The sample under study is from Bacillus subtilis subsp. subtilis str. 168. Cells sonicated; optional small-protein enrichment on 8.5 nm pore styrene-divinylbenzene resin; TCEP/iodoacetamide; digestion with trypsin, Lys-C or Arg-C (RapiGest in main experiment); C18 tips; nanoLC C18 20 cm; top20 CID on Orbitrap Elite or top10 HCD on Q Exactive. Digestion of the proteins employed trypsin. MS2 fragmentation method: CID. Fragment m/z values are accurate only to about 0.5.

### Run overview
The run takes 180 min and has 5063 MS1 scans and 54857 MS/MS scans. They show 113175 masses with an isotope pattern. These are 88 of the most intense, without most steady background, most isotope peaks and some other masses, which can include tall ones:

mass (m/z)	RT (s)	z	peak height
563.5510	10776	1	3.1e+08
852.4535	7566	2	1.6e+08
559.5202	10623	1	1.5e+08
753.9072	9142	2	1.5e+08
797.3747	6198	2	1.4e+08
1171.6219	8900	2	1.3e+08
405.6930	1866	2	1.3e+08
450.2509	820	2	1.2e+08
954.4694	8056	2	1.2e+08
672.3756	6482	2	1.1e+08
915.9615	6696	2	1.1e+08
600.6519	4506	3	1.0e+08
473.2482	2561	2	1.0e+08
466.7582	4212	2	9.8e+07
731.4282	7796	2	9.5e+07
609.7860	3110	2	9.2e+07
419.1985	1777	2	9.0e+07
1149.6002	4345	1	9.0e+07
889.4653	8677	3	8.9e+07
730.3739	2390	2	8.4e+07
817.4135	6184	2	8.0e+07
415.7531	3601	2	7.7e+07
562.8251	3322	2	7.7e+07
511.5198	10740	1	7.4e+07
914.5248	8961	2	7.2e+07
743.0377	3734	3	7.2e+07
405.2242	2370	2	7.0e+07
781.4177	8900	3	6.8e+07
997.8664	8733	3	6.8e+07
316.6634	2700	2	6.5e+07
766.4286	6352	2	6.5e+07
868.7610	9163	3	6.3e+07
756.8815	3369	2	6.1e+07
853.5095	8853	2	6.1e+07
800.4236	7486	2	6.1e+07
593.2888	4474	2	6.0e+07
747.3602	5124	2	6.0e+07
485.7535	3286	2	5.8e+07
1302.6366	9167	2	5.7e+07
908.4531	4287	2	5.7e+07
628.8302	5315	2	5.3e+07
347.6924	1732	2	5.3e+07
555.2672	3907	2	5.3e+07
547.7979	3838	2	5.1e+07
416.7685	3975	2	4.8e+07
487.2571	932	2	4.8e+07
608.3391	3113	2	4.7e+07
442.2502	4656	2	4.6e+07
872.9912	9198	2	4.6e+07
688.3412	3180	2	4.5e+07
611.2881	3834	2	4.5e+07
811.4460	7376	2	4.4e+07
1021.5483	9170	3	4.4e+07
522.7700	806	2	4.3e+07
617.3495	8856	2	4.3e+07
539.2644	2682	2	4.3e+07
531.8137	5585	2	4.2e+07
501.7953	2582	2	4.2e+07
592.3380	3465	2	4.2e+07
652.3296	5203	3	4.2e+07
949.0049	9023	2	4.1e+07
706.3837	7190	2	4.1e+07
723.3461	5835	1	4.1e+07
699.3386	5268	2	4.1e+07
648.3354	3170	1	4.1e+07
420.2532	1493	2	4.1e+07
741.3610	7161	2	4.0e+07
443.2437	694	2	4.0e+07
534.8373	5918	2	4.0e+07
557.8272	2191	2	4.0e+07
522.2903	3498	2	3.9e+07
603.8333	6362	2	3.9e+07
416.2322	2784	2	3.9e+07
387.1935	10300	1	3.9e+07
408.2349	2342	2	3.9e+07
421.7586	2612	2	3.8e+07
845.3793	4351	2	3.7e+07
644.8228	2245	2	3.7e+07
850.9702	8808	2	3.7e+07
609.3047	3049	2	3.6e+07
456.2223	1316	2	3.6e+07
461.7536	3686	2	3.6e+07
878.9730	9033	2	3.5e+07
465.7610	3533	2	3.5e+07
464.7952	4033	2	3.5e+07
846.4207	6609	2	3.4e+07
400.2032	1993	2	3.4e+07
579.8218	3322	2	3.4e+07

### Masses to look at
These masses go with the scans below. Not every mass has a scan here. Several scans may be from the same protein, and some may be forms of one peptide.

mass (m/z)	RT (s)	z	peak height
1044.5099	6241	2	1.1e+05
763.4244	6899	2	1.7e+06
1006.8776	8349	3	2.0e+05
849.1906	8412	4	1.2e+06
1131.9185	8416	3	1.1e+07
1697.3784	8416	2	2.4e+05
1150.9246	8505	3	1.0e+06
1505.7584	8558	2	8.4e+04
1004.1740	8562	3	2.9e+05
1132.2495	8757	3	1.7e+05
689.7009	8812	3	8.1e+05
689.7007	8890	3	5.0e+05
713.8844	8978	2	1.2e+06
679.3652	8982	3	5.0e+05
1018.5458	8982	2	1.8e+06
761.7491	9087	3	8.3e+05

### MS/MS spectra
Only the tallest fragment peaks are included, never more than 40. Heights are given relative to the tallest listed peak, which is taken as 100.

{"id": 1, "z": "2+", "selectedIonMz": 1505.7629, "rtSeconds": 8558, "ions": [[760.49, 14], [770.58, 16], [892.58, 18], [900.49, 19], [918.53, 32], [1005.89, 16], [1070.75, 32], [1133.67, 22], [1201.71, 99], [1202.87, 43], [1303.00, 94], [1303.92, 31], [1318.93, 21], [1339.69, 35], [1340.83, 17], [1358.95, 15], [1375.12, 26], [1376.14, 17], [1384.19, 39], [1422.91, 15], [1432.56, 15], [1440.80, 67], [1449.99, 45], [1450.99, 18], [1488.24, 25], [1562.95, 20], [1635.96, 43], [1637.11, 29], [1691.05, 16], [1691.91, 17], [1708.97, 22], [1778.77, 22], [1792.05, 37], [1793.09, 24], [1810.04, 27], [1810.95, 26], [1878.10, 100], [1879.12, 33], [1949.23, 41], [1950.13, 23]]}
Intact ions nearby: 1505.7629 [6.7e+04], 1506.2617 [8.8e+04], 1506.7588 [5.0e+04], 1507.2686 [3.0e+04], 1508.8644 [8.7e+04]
Fragment matches: 760.49 -> y7-H2O; 892.58 -> y8; 900.49 -> b9-H2O; 918.53 -> b9; 1005.89 -> y9; 1133.67 -> b12; 1201.71 -> y11; 1202.87 -> y11+i; 1303.00 -> y12; 1303.92 -> y12+i; 1449.99 -> y13; 1450.99 -> y13+i; 1635.96 -> y14; 1637.11 -> y14+i; 1691.05 -> b17-H2O; 1708.97 -> b17; 1792.05 -> b18-H2O; 1793.09 -> b18-H2O+i; 1810.04 -> b18; 1810.95 -> b18+i; 1878.10 -> y17; 1879.12 -> y17+i; 1949.23 -> y18; 1950.13 -> y18+i
Possible identities: {"GASC[Carbamidomethyl]TITNIGSAGGQWFTPVINHPEVAIL": "90%"}
Protein: Dihydrolipoyllysine-residue acetyltransferase component of pyruvate dehydrogenase complex (pdhC, P21883)

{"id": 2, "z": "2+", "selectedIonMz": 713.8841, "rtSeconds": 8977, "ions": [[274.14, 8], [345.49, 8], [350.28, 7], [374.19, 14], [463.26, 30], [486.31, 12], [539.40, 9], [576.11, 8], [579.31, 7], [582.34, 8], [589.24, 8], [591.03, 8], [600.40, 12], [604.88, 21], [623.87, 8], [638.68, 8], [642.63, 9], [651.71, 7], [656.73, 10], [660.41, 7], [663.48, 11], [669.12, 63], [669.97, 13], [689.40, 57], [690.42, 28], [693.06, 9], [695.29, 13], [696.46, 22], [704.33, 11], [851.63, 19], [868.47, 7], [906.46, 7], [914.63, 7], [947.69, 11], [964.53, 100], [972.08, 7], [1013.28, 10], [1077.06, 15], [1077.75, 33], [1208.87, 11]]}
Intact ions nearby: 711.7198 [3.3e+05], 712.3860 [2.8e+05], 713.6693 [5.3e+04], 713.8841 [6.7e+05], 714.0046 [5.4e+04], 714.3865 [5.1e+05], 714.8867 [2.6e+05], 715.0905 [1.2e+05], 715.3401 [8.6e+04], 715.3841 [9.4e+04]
Fragment matches: 350.28 -> y3; 463.26 -> y4; 582.34 -> a5; 689.40 -> y6; 690.42 -> y6+i; 851.63 -> b7; 914.63 -> y8; 947.69 -> b8-NH3; 964.53 -> b8; 1077.75 -> b9; 1208.87 -> b10
Possible identities: {"[Carbamidomethyl]-LLNDPQLILMEA": "40%", "LLND[Carbamidomethyl]PQLILMEA": "10%"}
Protein: Dihydrolipoyllysine-residue acetyltransferase component of pyruvate dehydrogenase complex (pdhC, P21883), if the peptide is right

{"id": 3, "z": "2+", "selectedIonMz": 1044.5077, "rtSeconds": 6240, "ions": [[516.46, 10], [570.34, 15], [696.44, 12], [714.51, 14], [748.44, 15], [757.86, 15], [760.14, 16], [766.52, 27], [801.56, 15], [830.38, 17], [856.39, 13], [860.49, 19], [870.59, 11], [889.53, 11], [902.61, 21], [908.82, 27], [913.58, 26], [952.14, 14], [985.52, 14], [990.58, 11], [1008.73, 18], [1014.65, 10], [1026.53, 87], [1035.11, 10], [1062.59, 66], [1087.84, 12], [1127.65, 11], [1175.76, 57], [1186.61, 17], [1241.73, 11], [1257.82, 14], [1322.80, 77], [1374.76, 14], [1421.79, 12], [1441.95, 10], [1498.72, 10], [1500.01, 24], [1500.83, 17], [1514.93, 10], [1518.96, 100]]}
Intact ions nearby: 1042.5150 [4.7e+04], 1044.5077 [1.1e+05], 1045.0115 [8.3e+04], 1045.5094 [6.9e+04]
Fragment matches: 570.34 -> b5; 696.44 -> y7-H2O; 714.51 -> y7; 748.44 -> b7-H2O; 760.14 -> y14(2+); 766.52 -> b7; 801.56 -> y8; 889.53 -> y17(2+); 902.61 -> y9; 913.58 -> b8; 1026.53 -> b9; 1062.59 -> y10; 1175.76 -> y11; 1186.61 -> b10; 1322.80 -> y12; 1374.76 -> b12; 1421.79 -> y13; 1518.96 -> y14
Possible identities: {"FYGSDPVFIC[Carbamidomethyl]TSATIANPK": "99%"}
Protein: Uncharacterized ATP-dependent helicase YprA (yprA, P50830)

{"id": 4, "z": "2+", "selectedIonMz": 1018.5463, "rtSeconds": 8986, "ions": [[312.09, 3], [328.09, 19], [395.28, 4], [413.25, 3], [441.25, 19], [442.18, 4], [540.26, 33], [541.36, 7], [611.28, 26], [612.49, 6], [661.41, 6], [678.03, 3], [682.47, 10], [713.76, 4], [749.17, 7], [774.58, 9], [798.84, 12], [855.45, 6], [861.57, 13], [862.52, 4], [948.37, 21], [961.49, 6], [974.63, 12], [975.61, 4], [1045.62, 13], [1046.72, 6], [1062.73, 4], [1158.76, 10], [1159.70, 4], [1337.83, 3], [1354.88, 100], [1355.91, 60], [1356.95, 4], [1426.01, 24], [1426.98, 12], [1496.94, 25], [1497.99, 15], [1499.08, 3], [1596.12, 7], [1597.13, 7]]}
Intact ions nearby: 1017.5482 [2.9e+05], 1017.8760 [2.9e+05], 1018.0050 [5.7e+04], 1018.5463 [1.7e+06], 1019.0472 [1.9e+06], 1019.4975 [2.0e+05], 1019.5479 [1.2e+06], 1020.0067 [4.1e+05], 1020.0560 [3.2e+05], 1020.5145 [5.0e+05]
Fragment matches: 328.09 -> b3; 413.25 -> a4; 441.25 -> b4; 442.18 -> b4+i; 540.26 -> b5; 541.36 -> b5+i; 611.28 -> b6; 661.41 -> y5; 678.03 -> y12(2+); 682.47 -> b7; 713.76 -> y13(2+); 749.17 -> y14(2+); 774.58 -> y6; 798.84 -> y15(2+); 861.57 -> y7; 862.52 -> y7+i; 948.37 -> y18(2+); 974.63 -> y8; 975.61 -> y8+i; 1045.62 -> y9; 1046.72 -> y9+i; 1062.73 -> b11; 1158.76 -> y10; 1159.70 -> y10+i; 1337.83 -> y12-NH3; 1354.88 -> y12; 1355.91 -> y12+i; 1426.01 -> y13; 1426.98 -> y13+i; 1496.94 -> y14; 1497.99 -> y14+i; 1596.12 -> y15; 1597.13 -> y15+i
Possible identities: {"[Delta:H(2)C(2)]-DGEIVAAPVLALSLSFDHR": "90%"}
Protein: Dihydrolipoyllysine-residue acetyltransferase component of pyruvate dehydrogenase complex (pdhC, P21883)

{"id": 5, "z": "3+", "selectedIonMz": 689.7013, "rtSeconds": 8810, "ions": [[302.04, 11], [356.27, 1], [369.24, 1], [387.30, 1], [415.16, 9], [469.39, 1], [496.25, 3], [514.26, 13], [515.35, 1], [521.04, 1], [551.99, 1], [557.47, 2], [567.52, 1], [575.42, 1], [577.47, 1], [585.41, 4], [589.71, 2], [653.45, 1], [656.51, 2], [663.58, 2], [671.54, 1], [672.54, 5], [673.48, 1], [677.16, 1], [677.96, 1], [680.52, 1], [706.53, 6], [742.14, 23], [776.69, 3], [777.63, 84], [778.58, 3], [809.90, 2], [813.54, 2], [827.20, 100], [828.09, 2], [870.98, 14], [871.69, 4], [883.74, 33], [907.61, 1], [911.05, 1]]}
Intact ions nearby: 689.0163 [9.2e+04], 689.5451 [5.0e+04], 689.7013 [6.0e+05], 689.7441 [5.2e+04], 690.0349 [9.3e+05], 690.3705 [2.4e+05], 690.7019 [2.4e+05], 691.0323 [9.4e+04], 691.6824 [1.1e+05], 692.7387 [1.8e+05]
Fragment matches: 302.04 -> b3; 415.16 -> b4; 496.25 -> b5-H2O; 514.26 -> b5; 515.35 -> b5+i; 585.41 -> b6; 589.71 -> y16(3+); 656.51 -> b7; 706.53 -> y12(2+); 742.14 -> y13(2+); 777.63 -> y14(2+); 827.20 -> y15(2+); 883.74 -> y16(2+)
Possible identities: {"DGEIVAAPVLALSLSFDH[Carbamidomethyl]R": "35%"}
Protein: Dihydrolipoyllysine-residue acetyltransferase component of pyruvate dehydrogenase complex (pdhC, P21883), if the peptide is right

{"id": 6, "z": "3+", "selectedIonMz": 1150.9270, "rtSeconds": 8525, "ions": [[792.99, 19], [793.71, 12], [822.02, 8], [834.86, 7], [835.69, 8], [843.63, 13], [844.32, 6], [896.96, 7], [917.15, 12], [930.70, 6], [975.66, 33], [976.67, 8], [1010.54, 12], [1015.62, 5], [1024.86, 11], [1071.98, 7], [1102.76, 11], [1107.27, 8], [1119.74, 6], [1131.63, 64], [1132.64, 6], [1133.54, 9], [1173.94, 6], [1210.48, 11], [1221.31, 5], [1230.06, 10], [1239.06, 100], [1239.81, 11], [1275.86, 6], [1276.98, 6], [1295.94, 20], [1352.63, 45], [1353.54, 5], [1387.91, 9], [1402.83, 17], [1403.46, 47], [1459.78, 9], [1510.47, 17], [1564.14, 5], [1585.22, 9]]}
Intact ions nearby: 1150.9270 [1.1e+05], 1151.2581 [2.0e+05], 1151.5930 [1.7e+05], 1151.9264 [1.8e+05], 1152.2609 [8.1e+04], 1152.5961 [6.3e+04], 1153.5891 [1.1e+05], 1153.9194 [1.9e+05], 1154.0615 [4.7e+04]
Fragment matches: 834.86 -> y16-H2O(2+); 843.63 -> y16(2+); 917.15 -> y17(2+); 975.66 -> b9; 976.67 -> b9+i; 1010.54 -> y18(2+); 1015.62 -> b10-NH3; 1024.86 -> y10; 1102.76 -> y20(2+) or b11-NH3; 1119.74 -> b11; 1210.48 -> y23(2+); 1230.06 -> y24-H2O(2+); 1239.06 -> y24(2+); 1275.86 -> y12; 1276.98 -> y12+i; 1352.63 -> y26(2+); 1402.83 -> y27(2+); 1459.78 -> y28(2+) or b28-H2O(2+); 1585.22 -> y15
Possible identities: {"[Carbamidomethyl]-GASC[Carbamidomethyl]TITNIGSAGGQWFTPVINHPEVAILGIGR": "35%"}
Protein: Dihydrolipoyllysine-residue acetyltransferase component of pyruvate dehydrogenase complex (pdhC, P21883), if the peptide is right

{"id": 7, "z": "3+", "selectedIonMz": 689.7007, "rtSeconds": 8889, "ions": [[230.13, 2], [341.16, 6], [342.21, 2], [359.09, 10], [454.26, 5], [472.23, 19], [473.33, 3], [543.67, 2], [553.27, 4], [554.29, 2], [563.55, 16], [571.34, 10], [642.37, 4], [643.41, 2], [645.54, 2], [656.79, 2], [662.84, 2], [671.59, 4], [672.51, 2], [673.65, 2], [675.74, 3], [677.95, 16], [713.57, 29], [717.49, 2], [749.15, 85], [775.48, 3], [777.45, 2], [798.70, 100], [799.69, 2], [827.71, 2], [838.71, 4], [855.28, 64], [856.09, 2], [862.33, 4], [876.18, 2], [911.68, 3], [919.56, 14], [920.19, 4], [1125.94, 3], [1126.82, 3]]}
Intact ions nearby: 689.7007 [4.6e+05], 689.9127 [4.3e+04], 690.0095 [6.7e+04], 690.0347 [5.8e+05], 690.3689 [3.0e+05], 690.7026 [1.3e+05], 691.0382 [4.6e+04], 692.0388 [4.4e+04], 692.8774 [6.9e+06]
Fragment matches: 230.13 -> b2; 341.16 -> b3-H2O; 359.09 -> b3; 454.26 -> b4-H2O; 472.23 -> b4; 473.33 -> b4+i; 553.27 -> b5-H2O; 571.34 -> b5; 642.37 -> b6; 643.41 -> b6+i; 677.95 -> y12(2+); 713.57 -> y13(2+); 749.15 -> y14(2+); 798.70 -> y15(2+); 855.28 -> y16(2+); 919.56 -> y17(2+)
Possible identities: {"[Carbamidomethyl]-DGEIVAAPVLALSLSFDHR": "30%", "D[Carbamidomethyl]GEIVAAPVLALSLSFDHR": "5%"}
Protein: Dihydrolipoyllysine-residue acetyltransferase component of pyruvate dehydrogenase complex (pdhC, P21883), if the peptide is right

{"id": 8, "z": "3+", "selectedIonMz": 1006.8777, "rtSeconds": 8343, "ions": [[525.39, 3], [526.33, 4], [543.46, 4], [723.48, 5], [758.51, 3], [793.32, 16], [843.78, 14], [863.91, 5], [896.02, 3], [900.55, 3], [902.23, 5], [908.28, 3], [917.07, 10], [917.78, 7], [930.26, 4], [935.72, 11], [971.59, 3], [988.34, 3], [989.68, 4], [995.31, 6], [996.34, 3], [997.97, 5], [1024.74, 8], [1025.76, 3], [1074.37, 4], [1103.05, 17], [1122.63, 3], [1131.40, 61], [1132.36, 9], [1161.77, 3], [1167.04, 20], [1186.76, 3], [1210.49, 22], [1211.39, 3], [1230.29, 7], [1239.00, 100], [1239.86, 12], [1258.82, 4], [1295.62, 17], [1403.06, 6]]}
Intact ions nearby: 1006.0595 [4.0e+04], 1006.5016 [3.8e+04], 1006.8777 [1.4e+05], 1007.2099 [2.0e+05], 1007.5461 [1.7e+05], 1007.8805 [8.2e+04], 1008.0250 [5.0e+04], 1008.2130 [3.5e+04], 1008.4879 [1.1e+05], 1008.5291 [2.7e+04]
Fragment matches: 525.39 -> b5-H2O; 526.33 -> b5-NH3; 543.46 -> b5; 758.51 -> b8; 793.32 -> y15(2+); 843.78 -> y16(2+); 917.07 -> y17(2+); 935.72 -> y27(3+); 997.97 -> b19(2+); 1024.74 -> y10; 1025.76 -> y10+i; 1074.37 -> y19(2+); 1103.05 -> y20(2+); 1131.40 -> y21(2+); 1161.77 -> y11; 1167.04 -> y22(2+); 1186.76 -> b12; 1210.49 -> y23(2+); 1239.00 -> y24(2+); 1295.62 -> y25(2+); 1403.06 -> y27(2+)
Possible identities: {"TITNIGSAGGQWFTPVINHPEVAILGIGR": "90%"}
Protein: Dihydrolipoyllysine-residue acetyltransferase component of pyruvate dehydrogenase complex (pdhC, P21883)

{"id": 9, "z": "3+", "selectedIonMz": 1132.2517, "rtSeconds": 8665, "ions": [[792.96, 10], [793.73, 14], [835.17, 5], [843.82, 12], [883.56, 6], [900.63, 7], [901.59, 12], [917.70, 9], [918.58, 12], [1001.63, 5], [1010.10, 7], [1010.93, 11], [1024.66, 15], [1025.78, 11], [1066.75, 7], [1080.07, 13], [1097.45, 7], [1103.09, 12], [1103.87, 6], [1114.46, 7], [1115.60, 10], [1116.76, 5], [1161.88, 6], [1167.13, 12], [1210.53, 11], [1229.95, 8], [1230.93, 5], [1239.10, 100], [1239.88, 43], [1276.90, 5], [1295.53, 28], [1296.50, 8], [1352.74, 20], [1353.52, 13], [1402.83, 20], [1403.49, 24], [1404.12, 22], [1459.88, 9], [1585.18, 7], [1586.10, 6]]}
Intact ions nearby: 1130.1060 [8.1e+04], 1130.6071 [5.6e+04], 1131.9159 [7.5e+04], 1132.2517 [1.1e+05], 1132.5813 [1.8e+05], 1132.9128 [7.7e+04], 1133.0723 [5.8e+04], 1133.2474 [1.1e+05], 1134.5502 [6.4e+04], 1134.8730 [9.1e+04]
Compared with scan 8, the neutral mass is about 376.12 Da heavier. The peaks in common include scan 8's y15(2+), y16(2+), y20(2+), y22(2+), y23(2+), y24(2+), y25(2+) and y27(2+).
Fragment matches: 793.73 -> y15(2+); 835.17 -> y16-H2O(2+); 843.82 -> y16(2+); 917.70 -> y17(2+); 918.58 -> b9; 1010.93 -> y18(2+); 1024.66 -> y10; 1025.78 -> y10+i; 1103.09 -> y20(2+); 1115.60 -> b12-H2O; 1116.76 -> b12-H2O+i; 1161.88 -> y11; 1167.13 -> y22(2+); 1210.53 -> y23(2+); 1239.10 -> y24(2+); 1276.90 -> y12; 1295.53 -> y25(2+); 1352.74 -> y26(2+); 1403.49 -> y27(2+); 1459.88 -> y28(2+)
Possible identities: {"GASC[Carbamidomethyl]TITNIGSAGGQWFTPVIN[Deamidated]HPEVAILGIGR": "75%", "GASC[Carbamidomethyl]TITNIGSAGGQ[Deamidated]WFTPVINHPEVAILGIGR": "10%"}
Protein: Dihydrolipoyllysine-residue acetyltransferase component of pyruvate dehydrogenase complex (pdhC, P21883), if the peptide is right

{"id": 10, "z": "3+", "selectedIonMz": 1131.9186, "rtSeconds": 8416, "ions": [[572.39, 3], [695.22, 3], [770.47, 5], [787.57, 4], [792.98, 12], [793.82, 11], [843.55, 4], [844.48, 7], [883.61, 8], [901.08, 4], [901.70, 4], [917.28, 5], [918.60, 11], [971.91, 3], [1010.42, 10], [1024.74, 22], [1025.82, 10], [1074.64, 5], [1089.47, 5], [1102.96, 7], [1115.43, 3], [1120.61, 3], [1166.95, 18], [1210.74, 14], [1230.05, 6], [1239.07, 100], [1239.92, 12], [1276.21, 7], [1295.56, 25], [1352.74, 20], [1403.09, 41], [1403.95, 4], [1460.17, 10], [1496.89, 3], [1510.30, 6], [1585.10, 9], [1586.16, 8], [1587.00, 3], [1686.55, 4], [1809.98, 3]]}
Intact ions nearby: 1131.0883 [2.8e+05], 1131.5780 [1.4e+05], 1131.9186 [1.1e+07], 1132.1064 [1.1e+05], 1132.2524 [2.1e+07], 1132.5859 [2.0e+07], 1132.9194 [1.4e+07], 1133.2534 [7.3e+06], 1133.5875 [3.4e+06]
Relative to scan 8, the neutral mass is about 375.12 Da heavier. Recurring here: that scan's y15(2+), y16(2+), y17(2+), y20(2+), y22(2+), y24(2+), y25(2+) and y27(2+). Shifted by that mass: scan 8's b5 to 918.60 (b9 here).
Fragment matches: 572.39 -> b6-H2O; 695.22 -> y13(2+); 787.57 -> b8-H2O; 792.98 -> y15(2+); 843.55 -> y16(2+); 917.28 -> y17(2+); 918.60 -> b9; 1010.42 -> y18(2+); 1024.74 -> y10; 1025.82 -> y10+i; 1089.47 -> y31(3+); 1102.96 -> y20(2+); 1166.95 -> y22(2+); 1239.07 -> y24(2+); 1295.56 -> y25(2+); 1403.09 -> y27(2+); 1496.89 -> b29(2+); 1510.30 -> y29(2+); 1585.10 -> y15; 1586.16 -> y15+i; 1809.98 -> b18
Possible identities: {"GASC[Carbamidomethyl]TITNIGSAGGQWFTPVINHPEVAILGIGR": "90%"}
Protein: Dihydrolipoyllysine-residue acetyltransferase component of pyruvate dehydrogenase complex (pdhC, P21883)

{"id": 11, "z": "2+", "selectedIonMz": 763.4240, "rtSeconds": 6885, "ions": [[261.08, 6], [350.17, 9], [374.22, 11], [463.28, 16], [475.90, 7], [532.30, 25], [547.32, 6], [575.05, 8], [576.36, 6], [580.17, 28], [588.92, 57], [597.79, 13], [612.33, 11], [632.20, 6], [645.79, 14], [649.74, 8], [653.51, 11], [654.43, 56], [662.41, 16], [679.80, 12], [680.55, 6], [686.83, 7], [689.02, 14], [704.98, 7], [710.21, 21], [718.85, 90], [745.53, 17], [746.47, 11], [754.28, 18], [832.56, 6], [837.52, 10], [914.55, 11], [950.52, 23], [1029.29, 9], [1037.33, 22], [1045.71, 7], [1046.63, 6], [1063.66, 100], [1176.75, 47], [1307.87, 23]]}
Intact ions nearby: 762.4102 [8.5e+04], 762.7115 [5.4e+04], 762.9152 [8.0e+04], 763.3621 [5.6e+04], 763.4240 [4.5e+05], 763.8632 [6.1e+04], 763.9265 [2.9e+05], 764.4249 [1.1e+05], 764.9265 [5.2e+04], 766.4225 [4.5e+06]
Fragment matches: 350.17 -> y3; 463.28 -> y4; 475.90 -> b8(2+); 532.30 -> b9(2+); 576.36 -> y5; 588.92 -> b10(2+); 612.33 -> b5; 654.43 -> b11(2+); 718.85 -> b12(2+); 754.28 -> parent-H2O(2+); 837.52 -> b7; 914.55 -> y8; 950.52 -> b8; 1045.71 -> b9-H2O; 1063.66 -> b9; 1176.75 -> b10; 1307.87 -> b11
Possible identities: {"RLLNDPQLILMEA": "99%"}
Protein: Dihydrolipoyllysine-residue acetyltransferase component of pyruvate dehydrogenase complex (pdhC, P21883)

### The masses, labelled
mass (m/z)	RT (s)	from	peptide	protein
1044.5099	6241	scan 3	FYGSDPVFIC[Carbamidomethyl]TSATIANPK	yprA
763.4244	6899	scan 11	RLLNDPQLILMEA	pdhC
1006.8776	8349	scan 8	TITNIGSAGGQWFTPVINHPEVAILGIGR	pdhC
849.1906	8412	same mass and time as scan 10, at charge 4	GASC[Carbamidomethyl]TITNIGSAGGQWFTPVINHPEVAILGIGR	pdhC
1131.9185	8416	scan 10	GASC[Carbamidomethyl]TITNIGSAGGQWFTPVINHPEVAILGIGR	pdhC
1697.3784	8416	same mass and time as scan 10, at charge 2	GASC[Carbamidomethyl]TITNIGSAGGQWFTPVINHPEVAILGIGR	pdhC
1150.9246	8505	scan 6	[Carbamidomethyl]-GASC[Carbamidomethyl]TITNIGSAGGQWFTPVINHPEVAILGIGR (only a guess)	pdhC, if the peptide is right
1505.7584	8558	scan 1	GASC[Carbamidomethyl]TITNIGSAGGQWFTPVINHPEVAIL	pdhC
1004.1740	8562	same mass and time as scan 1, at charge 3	GASC[Carbamidomethyl]TITNIGSAGGQWFTPVINHPEVAIL	pdhC
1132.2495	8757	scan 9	GASC[Carbamidomethyl]TITNIGSAGGQWFTPVIN[Deamidated]HPEVAILGIGR (uncertain)	pdhC, if the peptide is right
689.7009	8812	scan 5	DGEIVAAPVLALSLSFDH[Carbamidomethyl]R (only a guess)	pdhC, if the peptide is right
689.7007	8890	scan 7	[Carbamidomethyl]-DGEIVAAPVLALSLSFDHR (only a guess)	pdhC, if the peptide is right
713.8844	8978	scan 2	[Carbamidomethyl]-LLNDPQLILMEA (only a guess)	pdhC, if the peptide is right
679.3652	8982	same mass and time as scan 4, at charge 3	[Delta:H(2)C(2)]-DGEIVAAPVLALSLSFDHR	pdhC
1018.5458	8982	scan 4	[Delta:H(2)C(2)]-DGEIVAAPVLALSLSFDHR	pdhC
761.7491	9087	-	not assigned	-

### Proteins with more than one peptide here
- Scans 1, 4, 8, 10 and 11: 5 peptides of Dihydrolipoyllysine-residue acetyltransferase component of pyruvate dehydrogenase complex (pdhC, P21883). These scans cover residues 355-387, 396-414 and 430-442 of its 442 residues. Scans 2, 5, 6, 7 and 9 may belong here too.